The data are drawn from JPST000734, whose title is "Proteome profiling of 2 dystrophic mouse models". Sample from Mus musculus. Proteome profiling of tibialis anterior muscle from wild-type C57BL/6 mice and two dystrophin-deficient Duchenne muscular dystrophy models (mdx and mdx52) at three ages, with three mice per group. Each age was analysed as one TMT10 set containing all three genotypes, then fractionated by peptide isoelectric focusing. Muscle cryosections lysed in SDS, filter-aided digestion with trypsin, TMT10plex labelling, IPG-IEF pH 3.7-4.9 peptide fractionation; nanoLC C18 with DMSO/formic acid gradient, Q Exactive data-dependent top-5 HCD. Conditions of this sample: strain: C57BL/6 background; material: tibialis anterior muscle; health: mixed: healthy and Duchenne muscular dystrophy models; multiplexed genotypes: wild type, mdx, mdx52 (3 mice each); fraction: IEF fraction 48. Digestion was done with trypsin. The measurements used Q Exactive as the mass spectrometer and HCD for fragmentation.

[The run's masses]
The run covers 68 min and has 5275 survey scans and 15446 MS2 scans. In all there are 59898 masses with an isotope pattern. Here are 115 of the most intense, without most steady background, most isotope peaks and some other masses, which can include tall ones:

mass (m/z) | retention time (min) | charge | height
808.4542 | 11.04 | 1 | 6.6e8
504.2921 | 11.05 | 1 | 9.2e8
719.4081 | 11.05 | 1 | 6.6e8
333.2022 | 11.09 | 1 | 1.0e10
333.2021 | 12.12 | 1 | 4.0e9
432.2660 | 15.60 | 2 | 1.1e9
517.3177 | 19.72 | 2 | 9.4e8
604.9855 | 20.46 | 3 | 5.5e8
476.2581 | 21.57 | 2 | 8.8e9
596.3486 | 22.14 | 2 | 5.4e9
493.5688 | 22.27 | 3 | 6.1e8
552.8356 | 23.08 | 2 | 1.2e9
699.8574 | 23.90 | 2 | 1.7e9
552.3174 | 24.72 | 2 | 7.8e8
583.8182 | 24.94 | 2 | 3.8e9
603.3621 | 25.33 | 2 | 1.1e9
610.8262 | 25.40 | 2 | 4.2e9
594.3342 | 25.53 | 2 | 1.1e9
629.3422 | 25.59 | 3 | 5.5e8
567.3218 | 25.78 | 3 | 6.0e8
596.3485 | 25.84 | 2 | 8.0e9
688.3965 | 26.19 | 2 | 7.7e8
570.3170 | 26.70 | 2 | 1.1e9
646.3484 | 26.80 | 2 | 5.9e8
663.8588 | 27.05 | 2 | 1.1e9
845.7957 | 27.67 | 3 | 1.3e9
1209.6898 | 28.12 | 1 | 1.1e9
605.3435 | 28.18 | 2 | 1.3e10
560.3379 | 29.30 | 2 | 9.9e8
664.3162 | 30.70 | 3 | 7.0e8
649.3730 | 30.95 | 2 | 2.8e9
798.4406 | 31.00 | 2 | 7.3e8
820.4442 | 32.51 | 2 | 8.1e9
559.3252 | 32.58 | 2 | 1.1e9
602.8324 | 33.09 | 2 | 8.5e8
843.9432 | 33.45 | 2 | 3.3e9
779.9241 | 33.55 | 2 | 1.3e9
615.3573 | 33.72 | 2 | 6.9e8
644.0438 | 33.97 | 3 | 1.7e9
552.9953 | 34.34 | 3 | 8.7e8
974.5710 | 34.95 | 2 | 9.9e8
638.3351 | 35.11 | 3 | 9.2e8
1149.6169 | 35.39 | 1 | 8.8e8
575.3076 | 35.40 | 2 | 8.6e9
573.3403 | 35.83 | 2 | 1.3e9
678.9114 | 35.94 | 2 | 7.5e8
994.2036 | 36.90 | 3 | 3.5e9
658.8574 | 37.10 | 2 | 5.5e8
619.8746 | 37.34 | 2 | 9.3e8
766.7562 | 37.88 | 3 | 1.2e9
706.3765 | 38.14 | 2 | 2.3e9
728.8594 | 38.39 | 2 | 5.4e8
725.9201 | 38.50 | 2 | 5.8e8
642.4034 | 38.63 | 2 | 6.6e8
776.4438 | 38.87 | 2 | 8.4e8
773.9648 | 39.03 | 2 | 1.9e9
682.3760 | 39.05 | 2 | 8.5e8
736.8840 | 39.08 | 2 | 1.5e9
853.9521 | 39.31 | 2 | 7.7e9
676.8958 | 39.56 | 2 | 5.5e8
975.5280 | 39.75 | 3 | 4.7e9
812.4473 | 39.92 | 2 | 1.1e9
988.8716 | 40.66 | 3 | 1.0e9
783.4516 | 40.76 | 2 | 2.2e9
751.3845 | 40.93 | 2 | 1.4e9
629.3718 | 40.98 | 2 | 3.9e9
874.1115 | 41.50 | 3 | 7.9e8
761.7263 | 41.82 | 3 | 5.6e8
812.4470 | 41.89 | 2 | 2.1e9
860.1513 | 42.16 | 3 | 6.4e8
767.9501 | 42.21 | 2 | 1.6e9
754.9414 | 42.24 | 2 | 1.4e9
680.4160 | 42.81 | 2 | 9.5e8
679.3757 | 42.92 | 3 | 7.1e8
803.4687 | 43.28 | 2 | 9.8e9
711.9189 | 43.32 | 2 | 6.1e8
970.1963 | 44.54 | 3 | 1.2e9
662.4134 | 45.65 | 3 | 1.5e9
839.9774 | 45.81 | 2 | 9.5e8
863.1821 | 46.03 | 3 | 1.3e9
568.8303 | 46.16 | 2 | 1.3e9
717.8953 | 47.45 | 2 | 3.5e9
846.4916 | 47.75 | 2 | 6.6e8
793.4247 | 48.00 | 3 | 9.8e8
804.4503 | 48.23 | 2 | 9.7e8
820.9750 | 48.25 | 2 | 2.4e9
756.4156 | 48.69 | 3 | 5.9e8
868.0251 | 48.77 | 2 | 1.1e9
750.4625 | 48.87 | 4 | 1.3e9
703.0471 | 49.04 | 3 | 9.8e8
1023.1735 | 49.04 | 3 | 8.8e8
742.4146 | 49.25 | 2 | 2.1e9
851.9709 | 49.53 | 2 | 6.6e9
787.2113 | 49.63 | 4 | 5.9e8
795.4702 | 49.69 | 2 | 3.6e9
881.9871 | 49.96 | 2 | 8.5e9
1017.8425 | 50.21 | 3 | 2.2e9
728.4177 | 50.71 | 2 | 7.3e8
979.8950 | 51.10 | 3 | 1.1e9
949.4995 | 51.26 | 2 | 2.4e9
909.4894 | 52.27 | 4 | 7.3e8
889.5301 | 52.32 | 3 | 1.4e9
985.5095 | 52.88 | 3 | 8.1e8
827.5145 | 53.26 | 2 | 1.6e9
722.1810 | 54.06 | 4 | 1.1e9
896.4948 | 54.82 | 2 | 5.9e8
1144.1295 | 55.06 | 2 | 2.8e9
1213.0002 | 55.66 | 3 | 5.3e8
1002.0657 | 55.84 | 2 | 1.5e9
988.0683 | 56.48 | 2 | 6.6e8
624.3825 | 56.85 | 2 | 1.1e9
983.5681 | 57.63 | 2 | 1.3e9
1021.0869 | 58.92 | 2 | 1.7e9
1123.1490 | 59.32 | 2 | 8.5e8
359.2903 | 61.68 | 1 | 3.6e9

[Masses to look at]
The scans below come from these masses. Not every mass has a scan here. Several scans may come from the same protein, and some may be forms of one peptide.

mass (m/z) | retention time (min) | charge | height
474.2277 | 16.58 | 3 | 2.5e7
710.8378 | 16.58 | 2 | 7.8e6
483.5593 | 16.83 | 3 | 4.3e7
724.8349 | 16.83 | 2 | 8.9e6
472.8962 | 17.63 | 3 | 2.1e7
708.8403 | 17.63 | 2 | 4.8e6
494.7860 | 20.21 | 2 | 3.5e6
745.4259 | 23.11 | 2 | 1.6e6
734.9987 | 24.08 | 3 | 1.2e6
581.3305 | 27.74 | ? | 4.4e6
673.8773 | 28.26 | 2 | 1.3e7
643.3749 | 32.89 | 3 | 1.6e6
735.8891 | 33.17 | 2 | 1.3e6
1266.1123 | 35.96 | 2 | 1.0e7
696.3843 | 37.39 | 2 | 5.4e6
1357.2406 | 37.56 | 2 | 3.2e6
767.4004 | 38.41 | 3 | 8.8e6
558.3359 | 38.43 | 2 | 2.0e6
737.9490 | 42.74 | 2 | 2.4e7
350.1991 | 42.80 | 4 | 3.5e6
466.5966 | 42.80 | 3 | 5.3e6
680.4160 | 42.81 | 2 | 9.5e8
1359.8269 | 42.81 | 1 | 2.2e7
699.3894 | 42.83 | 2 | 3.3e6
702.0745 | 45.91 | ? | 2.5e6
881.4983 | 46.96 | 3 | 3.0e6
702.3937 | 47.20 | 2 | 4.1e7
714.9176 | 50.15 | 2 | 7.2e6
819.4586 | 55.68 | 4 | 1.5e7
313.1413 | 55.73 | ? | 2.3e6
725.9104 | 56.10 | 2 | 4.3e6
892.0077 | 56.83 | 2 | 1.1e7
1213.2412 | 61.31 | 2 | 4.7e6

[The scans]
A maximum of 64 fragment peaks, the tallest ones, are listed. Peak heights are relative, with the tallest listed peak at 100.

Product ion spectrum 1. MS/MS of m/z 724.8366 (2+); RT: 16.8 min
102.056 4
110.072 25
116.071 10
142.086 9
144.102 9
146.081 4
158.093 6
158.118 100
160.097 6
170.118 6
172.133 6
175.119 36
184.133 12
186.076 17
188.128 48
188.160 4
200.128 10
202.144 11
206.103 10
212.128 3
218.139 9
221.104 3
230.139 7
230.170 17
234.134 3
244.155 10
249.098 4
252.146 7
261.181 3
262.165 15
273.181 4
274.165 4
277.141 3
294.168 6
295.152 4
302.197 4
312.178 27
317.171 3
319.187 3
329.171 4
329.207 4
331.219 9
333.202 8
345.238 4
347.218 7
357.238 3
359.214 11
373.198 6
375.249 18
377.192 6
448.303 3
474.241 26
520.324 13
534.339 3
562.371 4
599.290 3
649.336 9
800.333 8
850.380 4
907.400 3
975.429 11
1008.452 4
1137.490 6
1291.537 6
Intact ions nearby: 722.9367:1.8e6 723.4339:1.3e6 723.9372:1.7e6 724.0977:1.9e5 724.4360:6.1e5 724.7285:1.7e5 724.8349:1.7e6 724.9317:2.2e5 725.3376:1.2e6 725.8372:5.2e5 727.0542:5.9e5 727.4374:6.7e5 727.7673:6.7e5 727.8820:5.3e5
Peak labels:
imm. E 102.06
imm. H 110.07
y1-17 158.09
y1 175.12
intact tag 230.17
y2-18 294.17
y2-17 295.15
y2 312.18
a1 331.22
b1 359.21
b2 474.24
y5 599.29
y6-17 800.33
b5 850.38
b6 907.40
y8 975.43
b7 1008.45
b8 1137.49
Proposed peptide: [+229.1629]-EDGTW[+31.9898]GTEHR - 90%
Protein: Galectin-1 (Lgals1, P16045)

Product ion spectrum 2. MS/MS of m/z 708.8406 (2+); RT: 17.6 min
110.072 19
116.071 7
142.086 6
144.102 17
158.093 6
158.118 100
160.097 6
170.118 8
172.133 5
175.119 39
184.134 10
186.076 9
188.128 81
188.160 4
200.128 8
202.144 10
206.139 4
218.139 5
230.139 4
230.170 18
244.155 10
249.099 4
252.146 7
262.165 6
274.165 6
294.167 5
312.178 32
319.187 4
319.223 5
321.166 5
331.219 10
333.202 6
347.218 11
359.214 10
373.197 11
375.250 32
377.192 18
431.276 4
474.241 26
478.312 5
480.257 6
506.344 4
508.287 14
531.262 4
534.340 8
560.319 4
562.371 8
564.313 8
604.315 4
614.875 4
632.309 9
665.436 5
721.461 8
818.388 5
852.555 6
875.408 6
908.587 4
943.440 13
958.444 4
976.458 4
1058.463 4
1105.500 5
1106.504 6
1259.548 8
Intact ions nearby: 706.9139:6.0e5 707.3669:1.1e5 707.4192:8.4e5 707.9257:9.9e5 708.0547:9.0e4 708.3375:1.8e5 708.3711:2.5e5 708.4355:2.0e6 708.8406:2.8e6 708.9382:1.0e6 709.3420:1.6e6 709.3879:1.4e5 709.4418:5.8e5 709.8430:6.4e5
Relative to scan 1, the neutral mass is about 31.99 Da lighter. Shared peaks include that scan's b1, b2, y1 and y2. Moved by the same mass: scan 1's b5 to 818.39, b6 to 875.41, b7 to 976.46, b8 to 1105.50, y8 to 943.44.
Peak labels:
imm. H 110.07
y1-17 158.09
y1 175.12
intact tag 230.17
y2-18 294.17
y2 312.18
a1 331.22
b1 359.21
b2 474.24
b3 531.26
a4 604.32
b4 632.31
b5 818.39
b6 875.41
y8 943.44
b7-18 958.44
b7 976.46
y9 1058.46
b8 1105.50
b8 iso1 1106.50
Proposed peptide: [+229.1629]-EDGTWGTEHR - 99%
Protein: Galectin-1 (Lgals1, P16045)

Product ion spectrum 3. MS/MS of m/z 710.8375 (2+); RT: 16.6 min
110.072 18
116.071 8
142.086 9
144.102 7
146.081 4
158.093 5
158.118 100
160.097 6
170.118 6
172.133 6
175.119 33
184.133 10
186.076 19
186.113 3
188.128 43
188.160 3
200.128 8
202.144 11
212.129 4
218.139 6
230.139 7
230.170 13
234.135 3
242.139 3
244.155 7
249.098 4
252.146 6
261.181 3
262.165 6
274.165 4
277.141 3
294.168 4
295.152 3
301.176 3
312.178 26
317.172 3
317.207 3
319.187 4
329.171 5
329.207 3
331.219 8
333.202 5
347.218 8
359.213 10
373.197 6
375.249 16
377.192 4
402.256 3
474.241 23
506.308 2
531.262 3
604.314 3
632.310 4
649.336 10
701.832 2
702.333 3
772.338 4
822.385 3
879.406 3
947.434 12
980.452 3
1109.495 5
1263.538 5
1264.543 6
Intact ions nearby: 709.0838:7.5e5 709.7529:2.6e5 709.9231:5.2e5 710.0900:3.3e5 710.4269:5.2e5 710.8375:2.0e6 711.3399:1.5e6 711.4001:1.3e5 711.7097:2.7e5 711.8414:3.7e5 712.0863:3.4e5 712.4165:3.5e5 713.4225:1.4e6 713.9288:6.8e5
Against scan 2, the neutral mass is about 3.99 Da heavier. Shared peaks include that scan's b1, b2, b3, b4, y1 and y2. Moved by the same mass: that scan's b5 to 822.39, b6 to 879.41, b7 to 980.45, b8 to 1109.50, y8 to 947.43.
Peak labels:
imm. H 110.07
y1-17 158.09
y1 175.12
intact tag 230.17
y2-18 294.17
y2-17 295.15
y2 312.18
a1 331.22
b1 359.21
b2 474.24
b3 531.26
a4 604.31
b4 632.31
prec-18^2 701.83
prec-18^2 iso1 702.33
y6-17 772.34
b5 822.39
b6 879.41
y8 947.43
b7 980.45
b8 1109.50
Proposed peptide: [+229.1629]-EDGTW[+3.9949]GTEHR - 90%
Protein: Galectin-1 (Lgals1, P16045)

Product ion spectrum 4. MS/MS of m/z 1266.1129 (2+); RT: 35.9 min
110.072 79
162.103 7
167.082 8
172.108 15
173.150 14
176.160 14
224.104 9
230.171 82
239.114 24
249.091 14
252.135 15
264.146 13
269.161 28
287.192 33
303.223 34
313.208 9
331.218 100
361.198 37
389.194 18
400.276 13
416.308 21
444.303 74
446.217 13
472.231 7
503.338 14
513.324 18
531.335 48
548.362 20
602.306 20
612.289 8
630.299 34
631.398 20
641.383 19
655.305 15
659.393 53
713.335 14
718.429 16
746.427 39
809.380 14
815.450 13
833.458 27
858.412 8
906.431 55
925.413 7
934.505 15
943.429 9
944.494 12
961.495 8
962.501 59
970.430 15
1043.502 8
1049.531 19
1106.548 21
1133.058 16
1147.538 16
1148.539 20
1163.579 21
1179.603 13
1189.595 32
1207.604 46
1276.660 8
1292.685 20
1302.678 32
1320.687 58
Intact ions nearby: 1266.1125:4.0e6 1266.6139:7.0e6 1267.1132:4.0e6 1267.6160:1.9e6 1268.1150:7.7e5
Peak labels:
imm. H 110.07
intact tag 230.17
HT internal 239.11
a1 303.22
b1 331.22
a2 416.31
b2 444.30
a3 503.34
b3-18 513.32
b3 531.34
a4 631.40
b4-18 641.38
b4 659.39
y14^2 713.34
a5 718.43
b5 746.43
b6-18 815.45
b6 833.46
a7 934.51
b7-18 944.49
b7 962.50
y9 970.43
b8 1049.53
b9 1106.55
a10 1179.60
b10-18 1189.60
b10 1207.60
a11 1292.69
b11-18 1302.68
b11 1320.69
Proposed peptide: [+229.1629]-TLSQSSESGTLPSGPP[+15.9949]GHTMEVS - 50%; or [+229.1629]-TLSQSSESGTLPSGPPGHTM[+15.9949]EVS - 45%
Too few site-determining ions to place the modification firmly.
Protein: Protein NDRG2 (Ndrg2, Q9QYG0)

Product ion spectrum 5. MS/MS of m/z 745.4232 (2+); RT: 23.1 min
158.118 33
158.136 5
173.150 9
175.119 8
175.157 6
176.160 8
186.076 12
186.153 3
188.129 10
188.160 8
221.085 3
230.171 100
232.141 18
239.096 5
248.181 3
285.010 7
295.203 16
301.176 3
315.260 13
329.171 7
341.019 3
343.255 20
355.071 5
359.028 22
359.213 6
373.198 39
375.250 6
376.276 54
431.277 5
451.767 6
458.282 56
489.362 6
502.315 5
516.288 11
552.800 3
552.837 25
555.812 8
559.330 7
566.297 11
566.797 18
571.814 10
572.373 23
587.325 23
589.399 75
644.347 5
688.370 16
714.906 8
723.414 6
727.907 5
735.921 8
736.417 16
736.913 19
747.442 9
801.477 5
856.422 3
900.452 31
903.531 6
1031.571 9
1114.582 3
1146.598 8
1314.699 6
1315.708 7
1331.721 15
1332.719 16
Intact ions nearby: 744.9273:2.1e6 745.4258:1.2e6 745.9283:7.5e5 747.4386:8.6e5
Peak labels:
intact tag 230.17
a1 315.26
b1 343.26
y1 376.28
y6^2 451.77
b2 458.28
y7^2 516.29
a3 559.33
y3-17 572.37
b3 587.33
y3 589.40
b4 688.37
prec-18^2 735.92
prec-17^2 736.42
prec-17^2 iso1 736.91
y5 801.48
b6 900.45
y7 1031.57
y8 1146.60
Proposed peptide: [+229.1629]-LDETPDGRK[+229.1629] isolated at M+1 - 90%
Protein: Glycerol-3-phosphate acyltransferase 1, mitochondrial (Gpam, Q61586)

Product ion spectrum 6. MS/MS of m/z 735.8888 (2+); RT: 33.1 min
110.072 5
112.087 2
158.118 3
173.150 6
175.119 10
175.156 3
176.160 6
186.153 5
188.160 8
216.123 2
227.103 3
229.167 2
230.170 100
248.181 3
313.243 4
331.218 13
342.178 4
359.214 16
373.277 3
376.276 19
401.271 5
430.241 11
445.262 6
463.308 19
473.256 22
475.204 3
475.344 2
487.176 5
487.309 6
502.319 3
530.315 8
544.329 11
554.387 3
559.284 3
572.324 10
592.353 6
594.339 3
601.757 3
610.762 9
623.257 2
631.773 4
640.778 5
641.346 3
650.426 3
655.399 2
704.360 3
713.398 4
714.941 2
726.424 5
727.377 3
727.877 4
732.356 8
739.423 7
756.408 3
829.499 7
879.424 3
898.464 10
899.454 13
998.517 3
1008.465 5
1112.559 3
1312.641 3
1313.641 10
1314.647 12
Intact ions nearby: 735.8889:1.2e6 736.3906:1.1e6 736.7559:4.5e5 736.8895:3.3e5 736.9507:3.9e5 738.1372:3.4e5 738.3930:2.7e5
Peak labels:
intact tag 230.17
a1 331.22
b1 359.21
y1 376.28
a2 445.26
y2 463.31
b2 473.26
a3 544.33
b3 572.32
y3 592.35
a4 704.36
prec-17^2 727.38
prec-17^2 iso1 727.88
b4 732.36
y4 739.42
b5 879.42
y5 899.45
y6 998.52
b6 1008.47
y7 1112.56
Proposed peptide: [+229.1629]-ENVC[+57.0215]FESK[+229.1629] - 99%
Protein: Alpha-catulin (Ctnnal1, O88327)

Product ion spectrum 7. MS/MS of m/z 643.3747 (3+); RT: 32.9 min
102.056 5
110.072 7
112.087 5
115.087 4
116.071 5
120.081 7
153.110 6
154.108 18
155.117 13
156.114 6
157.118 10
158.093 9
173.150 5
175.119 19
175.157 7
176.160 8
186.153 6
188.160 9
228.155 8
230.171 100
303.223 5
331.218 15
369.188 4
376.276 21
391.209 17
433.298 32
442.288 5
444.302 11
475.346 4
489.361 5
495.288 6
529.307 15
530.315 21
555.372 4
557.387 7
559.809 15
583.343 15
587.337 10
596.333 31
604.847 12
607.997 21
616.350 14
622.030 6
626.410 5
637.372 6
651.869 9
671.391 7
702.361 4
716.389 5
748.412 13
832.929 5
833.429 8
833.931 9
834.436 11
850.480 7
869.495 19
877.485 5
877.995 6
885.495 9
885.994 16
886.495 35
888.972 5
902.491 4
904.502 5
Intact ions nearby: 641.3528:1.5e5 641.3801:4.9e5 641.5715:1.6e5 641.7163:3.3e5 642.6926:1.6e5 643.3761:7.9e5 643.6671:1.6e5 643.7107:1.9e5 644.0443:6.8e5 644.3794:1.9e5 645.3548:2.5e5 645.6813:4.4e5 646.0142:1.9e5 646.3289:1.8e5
Peak labels:
imm. E 102.06
imm. R-17 112.09
y1-17 158.09
y1 175.12
intact tag 230.17
a1 303.22
b1 331.22
y3 444.30
prec-18^3 637.37
b13^2 877.49
Proposed peptide: [+229.1629]-TELQRM[+15.9949]QPALALRR - 50%; or another sequence or form - 50%
Protein: LIM domain kinase 1 (Limk1, E9PVB6), if the peptide is right

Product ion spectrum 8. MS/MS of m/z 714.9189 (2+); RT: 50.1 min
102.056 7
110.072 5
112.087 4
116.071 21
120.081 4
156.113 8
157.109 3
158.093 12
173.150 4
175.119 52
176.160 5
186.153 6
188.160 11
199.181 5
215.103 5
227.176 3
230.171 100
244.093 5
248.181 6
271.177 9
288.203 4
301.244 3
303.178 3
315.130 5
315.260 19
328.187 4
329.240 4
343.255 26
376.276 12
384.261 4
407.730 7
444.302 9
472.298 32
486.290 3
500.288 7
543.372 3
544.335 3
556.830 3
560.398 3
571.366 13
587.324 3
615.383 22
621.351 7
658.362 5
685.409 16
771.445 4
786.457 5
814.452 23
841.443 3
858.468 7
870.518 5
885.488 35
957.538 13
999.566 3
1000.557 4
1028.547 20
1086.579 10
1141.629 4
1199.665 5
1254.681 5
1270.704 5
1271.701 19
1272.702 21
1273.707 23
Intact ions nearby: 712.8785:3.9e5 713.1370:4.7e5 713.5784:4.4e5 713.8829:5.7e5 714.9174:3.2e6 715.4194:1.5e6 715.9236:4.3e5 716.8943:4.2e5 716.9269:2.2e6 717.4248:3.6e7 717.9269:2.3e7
Peak labels:
imm. E 102.06
imm. R-17 112.09
y1-18 157.11
y1-17 158.09
y1 175.12
LL-28 internal 199.18
AE[+14.0157] internal 215.10
LL internal 227.18
intact tag 230.17
NE internal 244.09
y2-17 271.18
y2 288.20
NEA internal 315.13
a1 315.26
AE[+14.0157]L internal 328.19
b1 343.26
y3-17 384.26
a2 444.30
b2 472.30
a3 543.37
b3 571.37
y5 615.38
b4 685.41
a5 786.46
b5 814.45
y7-17 841.44
y7 858.47
b6 885.49
y8 957.54
a7 1000.56
b7 1028.55
y9 1086.58
b8 1141.63
Proposed peptide: [+229.1629]-LEVNEAE[+14.0157]LLR - 90%
Protein: Caveolae-associated protein 1 (Cavin1, O54724)

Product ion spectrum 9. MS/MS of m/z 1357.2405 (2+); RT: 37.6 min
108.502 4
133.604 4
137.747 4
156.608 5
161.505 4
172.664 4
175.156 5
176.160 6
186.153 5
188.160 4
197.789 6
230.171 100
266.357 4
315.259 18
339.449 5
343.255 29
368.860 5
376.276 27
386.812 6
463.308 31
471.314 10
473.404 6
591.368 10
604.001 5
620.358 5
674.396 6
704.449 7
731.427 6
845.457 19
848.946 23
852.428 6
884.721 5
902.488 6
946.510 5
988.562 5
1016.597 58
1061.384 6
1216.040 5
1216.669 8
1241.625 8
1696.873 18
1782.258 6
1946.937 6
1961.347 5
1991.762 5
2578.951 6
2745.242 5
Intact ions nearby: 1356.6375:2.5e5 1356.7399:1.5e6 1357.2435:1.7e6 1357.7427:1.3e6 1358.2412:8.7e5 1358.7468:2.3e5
Peak labels:
intact tag 230.17
a1 315.26
b1 343.26
y1 376.28
y2 463.31
b2 471.31
y3 591.37
y4 704.45
b6 845.46
b11^2 848.95
y7 1016.60
b11 1696.87
Proposed peptide: [+229.1629]-LQTASDESYK[+229.1629]DPTNIQSK[+229.1629] isolated at M+1 - 90%
Protein: Spectrin alpha chain, non-erythrocytic 1 (Sptan1, P16546)

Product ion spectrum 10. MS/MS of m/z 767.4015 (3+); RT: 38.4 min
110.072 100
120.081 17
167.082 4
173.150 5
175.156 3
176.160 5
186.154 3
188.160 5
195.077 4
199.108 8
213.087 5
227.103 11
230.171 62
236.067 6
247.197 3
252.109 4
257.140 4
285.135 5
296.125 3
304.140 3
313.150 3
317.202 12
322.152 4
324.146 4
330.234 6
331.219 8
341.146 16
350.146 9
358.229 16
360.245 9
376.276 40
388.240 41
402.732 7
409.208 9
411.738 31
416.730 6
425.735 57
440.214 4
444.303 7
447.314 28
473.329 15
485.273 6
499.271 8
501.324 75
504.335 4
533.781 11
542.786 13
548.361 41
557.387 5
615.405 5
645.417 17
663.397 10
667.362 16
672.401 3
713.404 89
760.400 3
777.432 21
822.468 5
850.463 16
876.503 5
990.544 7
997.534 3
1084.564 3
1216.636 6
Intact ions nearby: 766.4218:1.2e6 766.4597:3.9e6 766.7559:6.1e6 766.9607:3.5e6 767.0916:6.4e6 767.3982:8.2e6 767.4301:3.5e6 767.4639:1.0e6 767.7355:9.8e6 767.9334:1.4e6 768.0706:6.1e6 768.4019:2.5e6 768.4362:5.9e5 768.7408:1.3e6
Peak labels:
imm. H 110.07
imm. F 120.08
PE-28 internal 199.11
PD internal 213.09
PE internal 227.10
intact tag 230.17
HF-28 internal 257.14
HF internal 285.14
b1 317.20
PEN internal 341.15
PDH internal 350.15
a2 360.25
y1 376.28
b2 388.24
b6-18^2 416.73
b6^2 425.74
PENV internal 440.21
y2 447.31
a3 473.33
b7^2 499.27
b3 501.32
b8-18^2 533.78
b8^2 542.79
y3 548.36
b5 713.40
y5-17 760.40
y5 777.43
a6 822.47
b6 850.46
y6 876.50
y7 990.54
b7 997.53
b8 1084.56
y9 1216.64
Proposed peptide: [+229.1629]-SALPDHFSPENVNDTAK[+229.1629] - 99%
Protein: VPS35 endosomal protein-sorting factor-like (Vps35l, Q8BWQ6)

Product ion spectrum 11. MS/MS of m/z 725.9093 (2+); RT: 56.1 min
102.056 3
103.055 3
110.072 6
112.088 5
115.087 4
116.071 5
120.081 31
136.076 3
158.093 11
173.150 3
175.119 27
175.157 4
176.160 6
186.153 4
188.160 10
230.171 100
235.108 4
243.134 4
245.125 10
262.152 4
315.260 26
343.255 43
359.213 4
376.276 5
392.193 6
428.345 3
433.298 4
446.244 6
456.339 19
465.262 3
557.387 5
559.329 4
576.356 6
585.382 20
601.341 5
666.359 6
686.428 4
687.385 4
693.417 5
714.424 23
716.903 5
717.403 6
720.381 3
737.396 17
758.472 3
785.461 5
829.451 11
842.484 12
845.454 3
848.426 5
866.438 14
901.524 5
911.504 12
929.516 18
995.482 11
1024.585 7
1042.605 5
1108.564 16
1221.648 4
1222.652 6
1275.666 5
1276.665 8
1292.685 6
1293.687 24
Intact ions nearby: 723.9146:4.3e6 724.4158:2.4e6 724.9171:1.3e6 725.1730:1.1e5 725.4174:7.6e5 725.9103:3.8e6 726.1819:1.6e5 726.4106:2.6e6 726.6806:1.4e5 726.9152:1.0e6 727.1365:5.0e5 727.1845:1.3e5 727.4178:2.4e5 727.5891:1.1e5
Peak labels:
imm. E 102.06
imm. R-17 112.09
imm. F 120.08
y1-17 158.09
y1 175.12
intact tag 230.17
FS internal 235.11
LE internal 243.13
y2-17 245.13
y2 262.15
a1 315.26
b1 343.26
y3-17 392.19
a2 428.35
b2 456.34
a3 557.39
b3 585.38
y6 666.36
a4 686.43
b4 714.42
prec-18^2 716.90
prec-17^2 717.40
y7 737.40
b5 785.46
b6 842.48
y8-18 848.43
y8 866.44
a7 901.52
b7-18 911.50
b7 929.52
y9 995.48
b8-18 1024.59
b8 1042.61
y10 1108.56
Proposed peptide: [+229.1629]-LLEEAGSLFSR - 99%
Protein: Nesprin-3 (Syne3, Q4FZC9)

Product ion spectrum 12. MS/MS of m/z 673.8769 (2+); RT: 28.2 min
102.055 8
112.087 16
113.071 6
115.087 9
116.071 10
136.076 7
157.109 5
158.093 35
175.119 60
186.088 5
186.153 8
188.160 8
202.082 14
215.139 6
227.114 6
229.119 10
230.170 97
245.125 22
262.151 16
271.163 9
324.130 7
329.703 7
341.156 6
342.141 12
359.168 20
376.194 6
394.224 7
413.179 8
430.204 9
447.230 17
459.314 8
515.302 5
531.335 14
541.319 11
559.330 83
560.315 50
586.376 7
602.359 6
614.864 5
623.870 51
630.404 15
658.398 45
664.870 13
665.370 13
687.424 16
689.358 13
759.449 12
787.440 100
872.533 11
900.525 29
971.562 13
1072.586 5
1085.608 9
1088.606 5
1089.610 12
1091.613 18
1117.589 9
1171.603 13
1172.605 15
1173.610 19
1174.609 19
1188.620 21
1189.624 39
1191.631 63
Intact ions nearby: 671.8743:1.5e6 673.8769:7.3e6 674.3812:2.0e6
Peak labels:
imm. E 102.06
imm. R-17 112.09
y1-18 157.11
y1-17 158.09
y1 175.12
AN internal 186.09
NS internal 202.08
VE internal 229.12
intact tag 230.17
y2-17 245.13
y2 262.15
y3-17 359.17
y3 376.19
b4^2 394.22
y4-17 430.20
y4 447.23
a2 531.34
b2-18 541.32
b2 559.33
y5 560.32
a3 630.40
b3 658.40
prec-18^2 664.87
prec-17^2 665.37
y6 689.36
a4 759.45
b4 787.44
a5 872.53
b5 900.53
b6 971.56
b7 1085.61
Proposed peptide: [+229.1629]-TK[+100.0160]VEIANSR - 90%
Protein: Junctophilin-1 (Jph1, Q9ET80)

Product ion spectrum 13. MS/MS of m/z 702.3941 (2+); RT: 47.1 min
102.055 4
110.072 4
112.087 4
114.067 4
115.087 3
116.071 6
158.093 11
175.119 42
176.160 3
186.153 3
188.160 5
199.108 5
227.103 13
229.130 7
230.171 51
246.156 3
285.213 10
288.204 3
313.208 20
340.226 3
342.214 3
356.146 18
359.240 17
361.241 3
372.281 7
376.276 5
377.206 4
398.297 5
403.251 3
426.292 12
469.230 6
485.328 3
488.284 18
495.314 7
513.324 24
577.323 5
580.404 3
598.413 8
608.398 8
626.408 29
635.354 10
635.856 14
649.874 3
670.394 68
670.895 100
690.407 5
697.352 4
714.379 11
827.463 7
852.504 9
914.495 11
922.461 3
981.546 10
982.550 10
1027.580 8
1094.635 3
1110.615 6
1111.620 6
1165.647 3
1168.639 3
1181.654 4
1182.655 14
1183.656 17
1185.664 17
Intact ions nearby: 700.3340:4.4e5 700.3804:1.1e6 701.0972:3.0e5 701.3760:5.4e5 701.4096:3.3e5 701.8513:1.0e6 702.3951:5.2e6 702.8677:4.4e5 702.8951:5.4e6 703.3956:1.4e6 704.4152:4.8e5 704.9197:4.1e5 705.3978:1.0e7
Peak labels:
imm. E 102.06
imm. R-17 112.09
y1-17 158.09
y1 175.12
y2-17 229.13
intact tag 230.17
y2 246.16
y3-17 342.21
PEE internal 356.15
y3 359.24
b1 377.21
b2-64 426.29
LPEE internal 469.23
y4 488.28
b3-64 513.32
b3 577.32
b4-64 626.41
prec-64^2 670.39
prec-64^2 iso1 670.90
b4 690.41
y6-17 697.35
y6 714.38
y7 827.46
b6-64 852.50
y8 914.50
b7-64 981.55
b7-64 iso1 982.55
y9 1027.58
b8-64 1094.64
Proposed peptide: [+229.1629]-M[+15.9949]LSLPEELAR - 99%
Protein: [Pyruvate dehydrogenase [acetyl-transferring]]-phosphatase 1, mitochondrial (Pdp1, Q3UV70)

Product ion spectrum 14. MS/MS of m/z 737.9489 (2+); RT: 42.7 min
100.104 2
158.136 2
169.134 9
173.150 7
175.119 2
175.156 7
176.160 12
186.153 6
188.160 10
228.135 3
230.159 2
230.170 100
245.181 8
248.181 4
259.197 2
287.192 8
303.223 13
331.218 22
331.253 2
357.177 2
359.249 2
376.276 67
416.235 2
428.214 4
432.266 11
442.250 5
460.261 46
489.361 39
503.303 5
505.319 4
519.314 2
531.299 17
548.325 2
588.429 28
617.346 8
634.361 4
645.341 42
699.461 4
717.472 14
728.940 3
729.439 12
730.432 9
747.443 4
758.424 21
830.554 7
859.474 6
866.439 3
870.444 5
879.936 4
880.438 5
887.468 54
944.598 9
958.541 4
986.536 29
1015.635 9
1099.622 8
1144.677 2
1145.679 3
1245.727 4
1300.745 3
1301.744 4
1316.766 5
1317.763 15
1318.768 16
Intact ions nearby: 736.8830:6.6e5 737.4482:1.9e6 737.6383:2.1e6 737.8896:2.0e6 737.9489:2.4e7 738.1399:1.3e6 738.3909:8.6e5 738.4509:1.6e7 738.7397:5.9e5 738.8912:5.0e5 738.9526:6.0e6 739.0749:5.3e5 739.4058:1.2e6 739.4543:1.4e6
Peak labels:
NL internal 228.14
intact tag 230.17
a1 303.22
b1 331.22
NLE internal 357.18
y1-17 359.25
y1 376.28
EANL internal 428.21
a2 432.27
b2-18 442.25
b2 460.26
y2 489.36
a3 503.30
b3 531.30
y3 588.43
a4 617.35
b4 645.34
y4-18 699.46
y4 717.47
prec-18^2 728.94
prec-17^2 729.44
a5 730.43
b5 758.42
y5 830.55
a6 859.47
b6-17 870.44
b6 887.47
y6 944.60
a7 958.54
b7 986.54
y7 1015.64
b8 1099.62
y8 1144.68
Proposed peptide: [+229.1629]-TEANLEVLK[+229.1629] - 99%
Protein: Deoxyribonuclease TATDN1 (Tatdn1, Q6P8M1)

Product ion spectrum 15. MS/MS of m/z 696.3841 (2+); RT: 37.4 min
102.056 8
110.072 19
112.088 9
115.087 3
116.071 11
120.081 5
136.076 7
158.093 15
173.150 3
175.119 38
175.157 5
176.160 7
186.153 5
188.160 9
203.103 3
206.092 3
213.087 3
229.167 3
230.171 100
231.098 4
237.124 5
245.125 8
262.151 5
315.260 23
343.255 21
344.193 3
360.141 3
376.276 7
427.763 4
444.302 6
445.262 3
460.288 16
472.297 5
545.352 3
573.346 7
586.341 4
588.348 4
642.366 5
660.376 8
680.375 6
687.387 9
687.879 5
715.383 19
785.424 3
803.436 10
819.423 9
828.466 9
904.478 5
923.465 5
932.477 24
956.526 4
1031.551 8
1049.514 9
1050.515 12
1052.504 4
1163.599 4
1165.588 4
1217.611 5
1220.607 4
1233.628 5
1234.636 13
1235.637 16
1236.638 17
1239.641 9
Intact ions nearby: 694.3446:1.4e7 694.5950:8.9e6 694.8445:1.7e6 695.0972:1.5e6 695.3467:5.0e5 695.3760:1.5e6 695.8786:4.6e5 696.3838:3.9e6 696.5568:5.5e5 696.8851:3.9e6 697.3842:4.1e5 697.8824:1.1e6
Peak labels:
imm. E 102.06
imm. R-17 112.09
y1-17 158.09
y1 175.12
intact tag 230.17
y2-17 245.13
y2 262.15
a1 315.26
b1 343.26
y3-17 344.19
ESE[+14.0157] internal 360.14
b2 444.30
y4 460.29
a3 545.35
b3 573.35
b4-18 642.37
b4 660.38
b5-18 785.42
b5 803.44
y7 819.42
a6 904.48
b6 932.48
b7 1031.55
y9 1049.51
Proposed peptide: [+229.1629]-ITESE[+14.0157]EVVSR - 90%
Protein: Prelamin-A/C (Lmna, P48678)

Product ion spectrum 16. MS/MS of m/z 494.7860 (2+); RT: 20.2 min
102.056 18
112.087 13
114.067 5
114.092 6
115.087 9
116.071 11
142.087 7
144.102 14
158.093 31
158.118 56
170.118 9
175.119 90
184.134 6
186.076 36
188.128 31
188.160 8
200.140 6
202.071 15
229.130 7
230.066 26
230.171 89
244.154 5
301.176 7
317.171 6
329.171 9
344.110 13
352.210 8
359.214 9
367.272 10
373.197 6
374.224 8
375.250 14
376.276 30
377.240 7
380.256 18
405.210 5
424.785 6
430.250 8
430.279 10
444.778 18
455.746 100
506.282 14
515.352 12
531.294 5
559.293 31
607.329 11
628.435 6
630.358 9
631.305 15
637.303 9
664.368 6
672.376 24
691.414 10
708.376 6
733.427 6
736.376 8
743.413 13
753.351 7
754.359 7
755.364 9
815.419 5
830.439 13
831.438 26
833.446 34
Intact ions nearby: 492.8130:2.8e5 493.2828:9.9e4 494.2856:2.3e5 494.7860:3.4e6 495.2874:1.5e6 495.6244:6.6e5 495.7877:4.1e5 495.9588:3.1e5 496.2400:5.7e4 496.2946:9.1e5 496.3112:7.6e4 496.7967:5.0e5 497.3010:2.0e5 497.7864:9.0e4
Peak labels:
imm. E 102.06
imm. R-17 112.09
y1-17 158.09
y1 175.12
y2-17 229.13
intact tag 230.17
b1 359.21
b2 430.25
y4 430.28
a3 531.29
b3 559.29
y6 630.36
b4 672.38
b5 743.41
Proposed peptide: [+229.1629]-EAELAAR - 90%; or [+229.1629]-EAEALAR - 5%
More than one peptide fits the precursor and some of the fragments.
Protein: Protein NDRG2 (Ndrg2, Q9QYG0)

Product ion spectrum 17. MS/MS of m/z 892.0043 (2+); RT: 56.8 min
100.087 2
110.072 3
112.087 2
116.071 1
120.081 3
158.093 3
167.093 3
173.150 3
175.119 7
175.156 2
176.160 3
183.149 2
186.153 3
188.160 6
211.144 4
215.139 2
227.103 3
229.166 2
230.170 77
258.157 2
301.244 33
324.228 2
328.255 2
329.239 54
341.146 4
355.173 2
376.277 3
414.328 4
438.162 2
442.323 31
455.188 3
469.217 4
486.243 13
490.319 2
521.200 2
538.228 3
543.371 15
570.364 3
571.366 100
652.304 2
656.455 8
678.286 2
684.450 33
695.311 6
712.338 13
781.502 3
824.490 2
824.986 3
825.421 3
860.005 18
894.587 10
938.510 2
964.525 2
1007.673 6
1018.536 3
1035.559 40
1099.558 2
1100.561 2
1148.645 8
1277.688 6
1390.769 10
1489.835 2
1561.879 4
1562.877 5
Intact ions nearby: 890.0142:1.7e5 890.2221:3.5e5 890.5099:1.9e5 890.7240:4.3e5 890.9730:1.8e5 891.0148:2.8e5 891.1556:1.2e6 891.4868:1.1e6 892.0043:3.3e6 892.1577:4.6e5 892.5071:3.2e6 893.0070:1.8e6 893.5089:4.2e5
Peak labels:
imm. R-17 112.09
y1-17 158.09
y1 175.12
IP-28 internal 183.15
IP internal 211.14
PE internal 227.10
intact tag 230.17
y2-64 258.16
a1 301.24
IPL internal 324.23
b1 329.24
PEN internal 341.15
a2 414.33
b2 442.32
PENN internal 455.19
y4-64 486.24
a3 543.37
b3 571.37
a4 656.46
b4 684.45
y6-64 712.34
b5 781.50
y7-64 825.42
prec-64^2 860.01
b6 894.59
y8-64 938.51
b7 1007.67
y9-64 1035.56
y9 1099.56
y9 iso1 1100.56
y10-64 1148.65
y11-64 1277.69
y12-64 1390.77
Proposed peptide: [+229.1629]-VLEIPLLPENNM[+15.9949]R - 99%
Protein: Nuclear factor of activated T-cells, cytoplasmic 1 (Nfatc1, O88942)

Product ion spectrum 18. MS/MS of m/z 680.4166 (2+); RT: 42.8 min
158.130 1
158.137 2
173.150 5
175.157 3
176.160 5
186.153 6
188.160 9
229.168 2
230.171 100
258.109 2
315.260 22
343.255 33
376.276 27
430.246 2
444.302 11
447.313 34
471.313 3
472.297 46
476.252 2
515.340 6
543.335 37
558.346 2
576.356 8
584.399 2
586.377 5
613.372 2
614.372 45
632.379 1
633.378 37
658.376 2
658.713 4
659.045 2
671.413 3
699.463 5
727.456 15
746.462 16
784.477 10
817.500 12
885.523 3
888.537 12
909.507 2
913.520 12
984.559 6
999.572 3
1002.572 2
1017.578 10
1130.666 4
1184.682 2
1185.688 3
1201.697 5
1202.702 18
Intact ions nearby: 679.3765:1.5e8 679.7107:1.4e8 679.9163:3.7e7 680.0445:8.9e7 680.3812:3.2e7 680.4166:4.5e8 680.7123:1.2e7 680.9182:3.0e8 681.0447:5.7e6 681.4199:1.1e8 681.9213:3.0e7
Peak labels:
intact tag 230.17
GEA internal 258.11
a1 315.26
b1 343.26
y1 376.28
a2 444.30
y2 447.31
b2 472.30
a3 515.34
b3 543.34
y3-18 558.35
y3 576.36
a4 586.38
b4 614.37
y4 633.38
prec-18^2 671.41
a5 699.46
b5 727.46
y5 746.46
b6 784.48
y6 817.50
a7 885.52
y7 888.54
b7 913.52
b8 984.56
y8-18 999.57
y8 1017.58
Proposed peptide: [+229.1629]-LEAALGEAK[+229.1629] - 99%
Protein: Prelamin-A/C (Lmna, P48678)

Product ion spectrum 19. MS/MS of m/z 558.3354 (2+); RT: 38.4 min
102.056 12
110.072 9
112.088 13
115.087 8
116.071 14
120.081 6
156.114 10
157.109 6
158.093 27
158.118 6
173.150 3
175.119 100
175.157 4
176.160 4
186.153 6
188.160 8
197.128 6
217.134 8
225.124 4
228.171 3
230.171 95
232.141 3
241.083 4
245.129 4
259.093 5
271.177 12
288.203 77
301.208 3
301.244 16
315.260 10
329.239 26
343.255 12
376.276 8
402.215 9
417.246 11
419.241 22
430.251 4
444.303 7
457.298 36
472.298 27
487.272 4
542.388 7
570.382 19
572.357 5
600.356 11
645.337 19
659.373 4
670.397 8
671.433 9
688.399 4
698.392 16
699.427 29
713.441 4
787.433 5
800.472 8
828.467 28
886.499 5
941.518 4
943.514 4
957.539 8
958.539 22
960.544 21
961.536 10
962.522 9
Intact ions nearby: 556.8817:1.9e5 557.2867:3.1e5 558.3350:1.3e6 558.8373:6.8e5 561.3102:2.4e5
Peak labels:
imm. E 102.06
imm. R-17 112.09
y1-18 157.11
y1-17 158.09
y1 175.12
intact tag 230.17
EE-18 internal 241.08
EE internal 259.09
y2-17 271.18
y2 288.20
a1 301.24
b1 329.24
y3 417.25
b2 457.30
a3 542.39
b3 570.38
y5 659.37
a4 671.43
b4 699.43
y6 787.43
a5 800.47
b5 828.47
Proposed peptide: [+229.1629]-VQLEELR - 99%
Protein: Conserved oligomeric Golgi complex subunit 2 (Cog2, Q921L5)

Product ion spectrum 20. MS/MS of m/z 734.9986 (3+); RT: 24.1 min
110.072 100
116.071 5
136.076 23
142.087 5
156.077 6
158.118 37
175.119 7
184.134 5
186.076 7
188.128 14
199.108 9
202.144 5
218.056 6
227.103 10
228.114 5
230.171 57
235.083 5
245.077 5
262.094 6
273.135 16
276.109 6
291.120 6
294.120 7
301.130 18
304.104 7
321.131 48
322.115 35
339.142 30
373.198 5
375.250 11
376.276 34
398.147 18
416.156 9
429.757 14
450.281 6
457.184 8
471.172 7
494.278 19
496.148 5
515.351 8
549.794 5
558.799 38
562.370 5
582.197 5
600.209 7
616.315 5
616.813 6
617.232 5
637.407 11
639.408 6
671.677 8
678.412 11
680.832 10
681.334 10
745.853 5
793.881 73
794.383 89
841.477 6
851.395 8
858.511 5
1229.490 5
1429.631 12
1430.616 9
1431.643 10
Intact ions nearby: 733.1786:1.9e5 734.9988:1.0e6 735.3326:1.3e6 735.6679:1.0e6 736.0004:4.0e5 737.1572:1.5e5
Peak labels:
imm. H 110.07
imm. Y 136.08
PE-28 internal 199.11
PE internal 227.10
intact tag 230.17
ED internal 245.08
HY-28 internal 273.14
HY internal 301.13
b3-18 321.13
b3-17 322.12
b3 339.14
y1 376.28
HYD internal 416.16
y4^2 429.76
DPEE internal 471.17
y5^2 494.28
y2-17 515.35
y6-18^2 549.79
y6^2 558.80
b5-17 600.21
y7^2 616.32
y7^2 iso1 616.81
b5 617.23
y3-17 678.41
y8^2 680.83
y8^2 iso1 681.33
y10^2 793.88
y10^2 iso1 794.38
y4-17 841.48
y11^2 851.40
y4 858.51
Proposed peptide: SNHYDPEEDEEYYRK[+229.1629] - 99%
Protein: Tight junction protein 1 (Tjp1, P39447)

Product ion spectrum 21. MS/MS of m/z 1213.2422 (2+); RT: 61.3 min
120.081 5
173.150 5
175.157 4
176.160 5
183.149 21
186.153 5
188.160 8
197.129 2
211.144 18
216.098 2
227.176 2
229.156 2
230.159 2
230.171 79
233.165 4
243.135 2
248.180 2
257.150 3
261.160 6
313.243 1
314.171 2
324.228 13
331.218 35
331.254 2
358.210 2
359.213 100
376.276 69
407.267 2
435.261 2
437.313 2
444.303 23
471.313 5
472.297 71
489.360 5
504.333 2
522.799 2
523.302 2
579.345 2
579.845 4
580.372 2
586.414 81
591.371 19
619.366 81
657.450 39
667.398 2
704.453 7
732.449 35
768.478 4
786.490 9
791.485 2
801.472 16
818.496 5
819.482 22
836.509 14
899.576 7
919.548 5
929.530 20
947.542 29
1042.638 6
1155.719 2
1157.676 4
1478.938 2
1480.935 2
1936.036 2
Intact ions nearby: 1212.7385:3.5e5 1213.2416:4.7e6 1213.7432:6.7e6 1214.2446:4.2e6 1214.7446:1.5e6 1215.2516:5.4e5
Peak labels:
imm. F 120.08
PI-28 internal 183.15
PI internal 211.14
SQ internal 216.10
IL internal 227.18
LE[+14.0157]-28 internal 229.16
intact tag 230.17
IF-28 internal 233.17
LE internal 243.14
LE[+14.0157] internal 257.15
IF internal 261.16
LEA internal 314.17
PIL internal 324.23
a1 331.22
b1 359.21
y1 376.28
PILL internal 437.31
a2 444.30
b2 472.30
y2 489.36
PILLE[+14.0157] internal 580.37
y3 586.41
a3 591.37
b3 619.37
y4 657.45
a4 704.45
b4 732.45
y5-18 768.48
y5 786.49
a5 791.49
b5-18 801.47
b5 819.48
y6 899.58
a6 919.55
b6-18 929.53
b6 947.54
y7 1042.64
y8 1155.72
b8 1157.68
y11 1478.94
Proposed peptide: [+229.1629]-EIFLSQPILLE[+14.0157]LEAPLK[+229.1629] - 90%
Protein: Serine/threonine-protein phosphatase PP1-alpha catalytic subunit (Ppp1ca, P62137) (or a close relative)

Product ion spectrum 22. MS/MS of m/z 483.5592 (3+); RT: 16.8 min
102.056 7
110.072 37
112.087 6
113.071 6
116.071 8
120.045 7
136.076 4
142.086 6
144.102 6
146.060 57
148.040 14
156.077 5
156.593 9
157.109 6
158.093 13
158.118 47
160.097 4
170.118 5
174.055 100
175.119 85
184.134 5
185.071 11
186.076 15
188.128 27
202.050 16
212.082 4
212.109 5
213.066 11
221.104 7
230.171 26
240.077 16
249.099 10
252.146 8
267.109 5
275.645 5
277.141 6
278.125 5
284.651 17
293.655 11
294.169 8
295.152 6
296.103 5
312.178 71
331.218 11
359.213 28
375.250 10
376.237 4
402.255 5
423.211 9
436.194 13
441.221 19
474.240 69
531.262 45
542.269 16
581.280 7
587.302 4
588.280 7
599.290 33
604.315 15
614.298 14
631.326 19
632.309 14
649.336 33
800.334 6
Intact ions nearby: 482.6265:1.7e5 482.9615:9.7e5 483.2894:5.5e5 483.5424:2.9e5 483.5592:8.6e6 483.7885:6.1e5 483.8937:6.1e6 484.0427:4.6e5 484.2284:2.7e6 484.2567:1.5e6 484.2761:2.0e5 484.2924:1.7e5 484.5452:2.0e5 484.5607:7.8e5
The same neutral mass as scan 1, at another charge and at about the same time. Recurring here: that scan's b1, b2, y1, y2 and y5.
Peak labels:
imm. E 102.06
imm. H 110.07
imm. R-17 112.09
y2^2 156.59
y1-18 157.11
y1-17 158.09
y1 175.12
y3-18^2 212.11
intact tag 230.17
EH-18 internal 249.10
EH internal 267.11
y2-18 294.17
y2-17 295.15
y2 312.18
a1 331.22
b1 359.21
y3-18 423.21
y3 441.22
b2 474.24
b3 531.26
y4 542.27
y5-18 581.28
y5 599.29
a4 604.32
b4-18 614.30
b4 632.31
y6-17 800.33
Proposed peptide: [+229.1629]-EDGTW[+31.9898]GTEHR - 90%
Protein: Galectin-1 (Lgals1, P16045)

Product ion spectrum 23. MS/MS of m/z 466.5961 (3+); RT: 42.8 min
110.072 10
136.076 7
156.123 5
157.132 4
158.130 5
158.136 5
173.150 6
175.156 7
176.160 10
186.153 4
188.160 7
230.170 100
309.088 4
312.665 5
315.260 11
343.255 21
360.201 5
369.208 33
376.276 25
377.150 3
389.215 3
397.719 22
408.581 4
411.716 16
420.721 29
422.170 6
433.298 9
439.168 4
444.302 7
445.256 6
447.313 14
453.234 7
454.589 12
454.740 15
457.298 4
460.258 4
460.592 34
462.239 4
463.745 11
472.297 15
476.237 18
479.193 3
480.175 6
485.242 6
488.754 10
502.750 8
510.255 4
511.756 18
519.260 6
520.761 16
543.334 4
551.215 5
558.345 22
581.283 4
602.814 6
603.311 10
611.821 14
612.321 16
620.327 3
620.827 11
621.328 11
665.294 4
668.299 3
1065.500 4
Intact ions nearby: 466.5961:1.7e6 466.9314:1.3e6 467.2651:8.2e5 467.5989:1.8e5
Relative to scan 18, this peptide measures about 37.95 Da heavier. Shared peaks include scan 18's b1, b2, b3, y1 and y2.
Peak labels:
intact tag 230.17
a1 315.26
b1 343.26
y1 376.28
a2 444.30
y2 447.31
y7-18^2 454.74
prec-18^3 460.59
y7^2 463.75
b2 472.30
y8-18^2 519.26
b3 543.33
Proposed peptide: [+229.1629]-LEAALGEAK[+229.1629], carrying a calcium ion in place of two protons (+37.947 Da) at an undetermined site - 90%
Protein: Prelamin-A/C (Lmna, P48678)

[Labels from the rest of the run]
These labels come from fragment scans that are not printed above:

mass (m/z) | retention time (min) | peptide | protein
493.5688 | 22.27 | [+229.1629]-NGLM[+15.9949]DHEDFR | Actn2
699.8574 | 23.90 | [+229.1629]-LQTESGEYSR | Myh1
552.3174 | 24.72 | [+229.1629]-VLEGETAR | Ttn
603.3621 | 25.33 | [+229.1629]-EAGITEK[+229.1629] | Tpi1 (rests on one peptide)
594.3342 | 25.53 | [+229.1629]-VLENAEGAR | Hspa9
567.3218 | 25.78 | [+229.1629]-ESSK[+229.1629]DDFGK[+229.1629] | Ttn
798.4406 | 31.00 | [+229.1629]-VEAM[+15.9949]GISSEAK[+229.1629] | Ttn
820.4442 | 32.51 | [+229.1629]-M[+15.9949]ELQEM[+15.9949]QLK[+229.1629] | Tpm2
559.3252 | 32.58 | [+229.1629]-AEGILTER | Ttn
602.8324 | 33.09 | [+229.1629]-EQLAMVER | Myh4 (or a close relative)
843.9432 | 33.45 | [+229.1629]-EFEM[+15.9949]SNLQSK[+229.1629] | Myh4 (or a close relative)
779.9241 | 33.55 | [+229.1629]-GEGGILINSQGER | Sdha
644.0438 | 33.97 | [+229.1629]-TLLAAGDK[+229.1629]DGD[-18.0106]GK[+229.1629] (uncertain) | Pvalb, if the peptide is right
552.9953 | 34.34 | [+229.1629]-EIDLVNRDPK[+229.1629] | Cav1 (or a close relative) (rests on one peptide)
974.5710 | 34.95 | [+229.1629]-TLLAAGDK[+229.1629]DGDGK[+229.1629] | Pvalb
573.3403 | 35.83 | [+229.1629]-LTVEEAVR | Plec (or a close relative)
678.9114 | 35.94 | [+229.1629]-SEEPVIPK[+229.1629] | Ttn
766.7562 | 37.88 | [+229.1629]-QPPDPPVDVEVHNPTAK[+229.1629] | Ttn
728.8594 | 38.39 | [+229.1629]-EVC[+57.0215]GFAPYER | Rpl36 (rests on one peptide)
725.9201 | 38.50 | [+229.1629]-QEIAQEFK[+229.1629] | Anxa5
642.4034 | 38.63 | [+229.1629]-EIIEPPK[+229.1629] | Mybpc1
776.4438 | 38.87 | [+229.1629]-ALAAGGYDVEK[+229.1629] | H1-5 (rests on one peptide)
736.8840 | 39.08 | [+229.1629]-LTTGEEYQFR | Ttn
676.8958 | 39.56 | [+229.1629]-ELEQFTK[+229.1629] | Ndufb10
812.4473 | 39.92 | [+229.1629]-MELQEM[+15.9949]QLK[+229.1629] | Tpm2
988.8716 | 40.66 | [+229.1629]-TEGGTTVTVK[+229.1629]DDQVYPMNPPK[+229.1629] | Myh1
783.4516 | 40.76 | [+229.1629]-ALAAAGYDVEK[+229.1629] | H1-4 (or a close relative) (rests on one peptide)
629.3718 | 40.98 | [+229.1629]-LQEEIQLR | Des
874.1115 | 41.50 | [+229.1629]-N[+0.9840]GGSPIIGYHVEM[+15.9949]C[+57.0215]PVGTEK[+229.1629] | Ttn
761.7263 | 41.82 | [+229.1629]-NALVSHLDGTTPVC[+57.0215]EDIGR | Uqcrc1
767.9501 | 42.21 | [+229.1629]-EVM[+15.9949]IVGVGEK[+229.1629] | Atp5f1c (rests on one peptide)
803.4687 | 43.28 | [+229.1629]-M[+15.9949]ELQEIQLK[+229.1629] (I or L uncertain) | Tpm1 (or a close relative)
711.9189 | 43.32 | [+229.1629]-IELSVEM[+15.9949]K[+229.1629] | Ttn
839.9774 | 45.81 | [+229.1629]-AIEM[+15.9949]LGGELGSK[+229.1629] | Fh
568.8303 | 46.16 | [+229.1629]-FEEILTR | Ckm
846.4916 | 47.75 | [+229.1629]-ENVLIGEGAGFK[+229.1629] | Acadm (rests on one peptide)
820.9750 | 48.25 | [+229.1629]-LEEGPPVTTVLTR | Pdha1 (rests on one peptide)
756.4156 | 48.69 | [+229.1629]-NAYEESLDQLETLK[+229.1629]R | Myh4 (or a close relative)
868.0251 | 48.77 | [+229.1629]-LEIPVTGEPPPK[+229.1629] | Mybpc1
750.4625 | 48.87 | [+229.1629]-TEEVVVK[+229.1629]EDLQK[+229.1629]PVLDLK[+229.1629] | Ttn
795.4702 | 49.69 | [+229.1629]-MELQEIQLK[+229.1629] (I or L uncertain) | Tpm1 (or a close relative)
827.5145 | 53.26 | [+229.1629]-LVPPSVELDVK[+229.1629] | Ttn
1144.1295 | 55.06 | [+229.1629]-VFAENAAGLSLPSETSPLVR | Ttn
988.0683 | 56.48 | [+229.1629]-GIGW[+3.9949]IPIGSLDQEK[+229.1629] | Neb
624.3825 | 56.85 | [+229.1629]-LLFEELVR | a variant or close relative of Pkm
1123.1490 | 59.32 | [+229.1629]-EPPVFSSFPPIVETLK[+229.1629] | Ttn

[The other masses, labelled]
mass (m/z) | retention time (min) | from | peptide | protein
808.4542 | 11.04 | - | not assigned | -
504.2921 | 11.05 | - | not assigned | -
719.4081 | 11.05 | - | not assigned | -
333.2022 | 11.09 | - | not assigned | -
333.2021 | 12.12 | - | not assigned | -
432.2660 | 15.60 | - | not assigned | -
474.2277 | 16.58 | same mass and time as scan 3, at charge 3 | [+229.1629]-EDGTW[+3.9949]GTEHR | Lgals1
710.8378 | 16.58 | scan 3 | [+229.1629]-EDGTW[+3.9949]GTEHR | Lgals1
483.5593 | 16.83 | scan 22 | [+229.1629]-EDGTW[+31.9898]GTEHR | Lgals1
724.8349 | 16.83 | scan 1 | [+229.1629]-EDGTW[+31.9898]GTEHR | Lgals1
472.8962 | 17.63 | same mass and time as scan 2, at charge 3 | [+229.1629]-EDGTWGTEHR | Lgals1
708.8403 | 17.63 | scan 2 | [+229.1629]-EDGTWGTEHR | Lgals1
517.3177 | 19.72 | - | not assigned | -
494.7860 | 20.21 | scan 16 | [+229.1629]-EAELAAR | Ndrg2
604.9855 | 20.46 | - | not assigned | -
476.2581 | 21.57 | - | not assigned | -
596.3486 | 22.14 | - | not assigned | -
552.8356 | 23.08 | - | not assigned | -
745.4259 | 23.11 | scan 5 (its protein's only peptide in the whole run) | [+229.1629]-LDETPDGRK[+229.1629] isolated at M+1 | Gpam (rests on one peptide)
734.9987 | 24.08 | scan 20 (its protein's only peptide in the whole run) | SNHYDPEEDEEYYRK[+229.1629] | Tjp1 (rests on one peptide)
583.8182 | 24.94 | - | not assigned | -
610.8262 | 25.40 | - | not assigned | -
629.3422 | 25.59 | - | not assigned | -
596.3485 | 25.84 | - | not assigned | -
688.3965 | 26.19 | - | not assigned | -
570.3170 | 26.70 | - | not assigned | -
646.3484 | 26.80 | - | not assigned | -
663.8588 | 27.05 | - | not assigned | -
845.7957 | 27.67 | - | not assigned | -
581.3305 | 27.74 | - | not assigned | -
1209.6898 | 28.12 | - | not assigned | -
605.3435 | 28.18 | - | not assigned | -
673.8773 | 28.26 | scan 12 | [+229.1629]-TK[+100.0160]VEIANSR | Jph1
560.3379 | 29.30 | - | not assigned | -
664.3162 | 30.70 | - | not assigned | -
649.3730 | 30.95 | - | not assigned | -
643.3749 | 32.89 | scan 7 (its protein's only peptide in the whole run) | [+229.1629]-TELQRM[+15.9949]QPALALRR (only a guess) | Limk1, if the peptide is right (rests on one peptide)
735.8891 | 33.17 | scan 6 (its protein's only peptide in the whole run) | [+229.1629]-ENVC[+57.0215]FESK[+229.1629] | Ctnnal1 (rests on one peptide)
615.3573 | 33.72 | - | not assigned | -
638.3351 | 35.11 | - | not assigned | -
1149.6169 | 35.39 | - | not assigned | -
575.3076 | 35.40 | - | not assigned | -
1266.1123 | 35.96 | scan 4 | [+229.1629]-TLSQSSESGTLPSGPP[+15.9949]GHTMEVS (site uncertain) | Ndrg2
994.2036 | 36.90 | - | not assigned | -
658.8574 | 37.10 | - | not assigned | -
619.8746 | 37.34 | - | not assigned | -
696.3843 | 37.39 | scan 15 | [+229.1629]-ITESE[+14.0157]EVVSR | Lmna
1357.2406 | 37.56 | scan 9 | [+229.1629]-LQTASDESYK[+229.1629]DPTNIQSK[+229.1629] isolated at M+1 | Sptan1
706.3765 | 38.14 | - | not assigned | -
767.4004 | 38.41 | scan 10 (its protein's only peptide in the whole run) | [+229.1629]-SALPDHFSPENVNDTAK[+229.1629] | Vps35l (rests on one peptide)
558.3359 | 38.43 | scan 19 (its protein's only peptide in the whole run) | [+229.1629]-VQLEELR | Cog2 (rests on one peptide)
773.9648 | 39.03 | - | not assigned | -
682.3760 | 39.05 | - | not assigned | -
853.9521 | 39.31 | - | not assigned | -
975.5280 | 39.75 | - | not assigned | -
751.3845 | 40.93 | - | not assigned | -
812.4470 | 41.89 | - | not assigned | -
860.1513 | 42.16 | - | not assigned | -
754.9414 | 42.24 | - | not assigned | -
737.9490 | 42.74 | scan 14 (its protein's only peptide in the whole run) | [+229.1629]-TEANLEVLK[+229.1629] | Tatdn1 (rests on one peptide)
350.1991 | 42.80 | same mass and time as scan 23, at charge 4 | [+229.1629]-LEAALGEAK[+229.1629] with a calcium ion in place of two protons (+37.947 Da); the site is not settled | Lmna
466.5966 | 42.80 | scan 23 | [+229.1629]-LEAALGEAK[+229.1629] and a calcium ion in place of two protons (+37.947 Da), position not fixed by the fragments | Lmna
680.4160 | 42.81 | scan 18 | [+229.1629]-LEAALGEAK[+229.1629] | Lmna
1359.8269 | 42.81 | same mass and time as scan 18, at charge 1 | [+229.1629]-LEAALGEAK[+229.1629] | Lmna
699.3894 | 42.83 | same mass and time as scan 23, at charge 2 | [+229.1629]-LEAALGEAK[+229.1629] with a calcium ion in place of two protons (+37.947 Da); the site is not settled | Lmna
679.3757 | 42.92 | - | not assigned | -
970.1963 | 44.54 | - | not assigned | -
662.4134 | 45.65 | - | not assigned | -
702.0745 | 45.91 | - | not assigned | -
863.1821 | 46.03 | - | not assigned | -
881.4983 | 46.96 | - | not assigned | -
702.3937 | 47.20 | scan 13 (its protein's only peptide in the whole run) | [+229.1629]-M[+15.9949]LSLPEELAR | Pdp1 (rests on one peptide)
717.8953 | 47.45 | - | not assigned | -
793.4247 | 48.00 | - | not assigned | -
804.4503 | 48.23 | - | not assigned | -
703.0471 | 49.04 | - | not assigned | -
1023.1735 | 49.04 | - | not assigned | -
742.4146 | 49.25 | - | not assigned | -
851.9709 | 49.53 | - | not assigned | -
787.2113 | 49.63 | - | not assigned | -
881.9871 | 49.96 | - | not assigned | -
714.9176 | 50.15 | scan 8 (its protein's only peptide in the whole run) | [+229.1629]-LEVNEAE[+14.0157]LLR | Cavin1 (rests on one peptide)
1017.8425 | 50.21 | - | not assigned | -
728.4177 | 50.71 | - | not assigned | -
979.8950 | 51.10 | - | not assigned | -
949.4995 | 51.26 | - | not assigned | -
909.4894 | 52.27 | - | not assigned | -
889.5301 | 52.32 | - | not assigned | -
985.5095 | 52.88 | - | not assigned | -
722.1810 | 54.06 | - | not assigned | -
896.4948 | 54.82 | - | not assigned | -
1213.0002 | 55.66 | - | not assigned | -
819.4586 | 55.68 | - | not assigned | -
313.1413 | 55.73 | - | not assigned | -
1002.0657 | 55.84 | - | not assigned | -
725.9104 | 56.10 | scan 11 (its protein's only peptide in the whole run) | [+229.1629]-LLEEAGSLFSR | Syne3 (rests on one peptide)
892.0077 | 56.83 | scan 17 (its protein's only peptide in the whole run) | [+229.1629]-VLEIPLLPENNM[+15.9949]R | Nfatc1 (rests on one peptide)
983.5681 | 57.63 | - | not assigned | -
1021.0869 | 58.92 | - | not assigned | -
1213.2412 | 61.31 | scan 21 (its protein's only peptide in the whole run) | [+229.1629]-EIFLSQPILLE[+14.0157]LEAPLK[+229.1629] | Ppp1ca (or a close relative) (rests on one peptide)
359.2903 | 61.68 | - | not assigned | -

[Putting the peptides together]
- Scans 4 and 16: 2 peptides of Protein NDRG2 (Ndrg2, Q9QYG0). These scans cover residues 26-32 and 348-370 of its 371 residues.
- Scans 15, 18 and 23: 2 peptides of Prelamin-A/C (Lmna, P48678). These scans cover residues 63-72 and 172-180 of its 665 residues.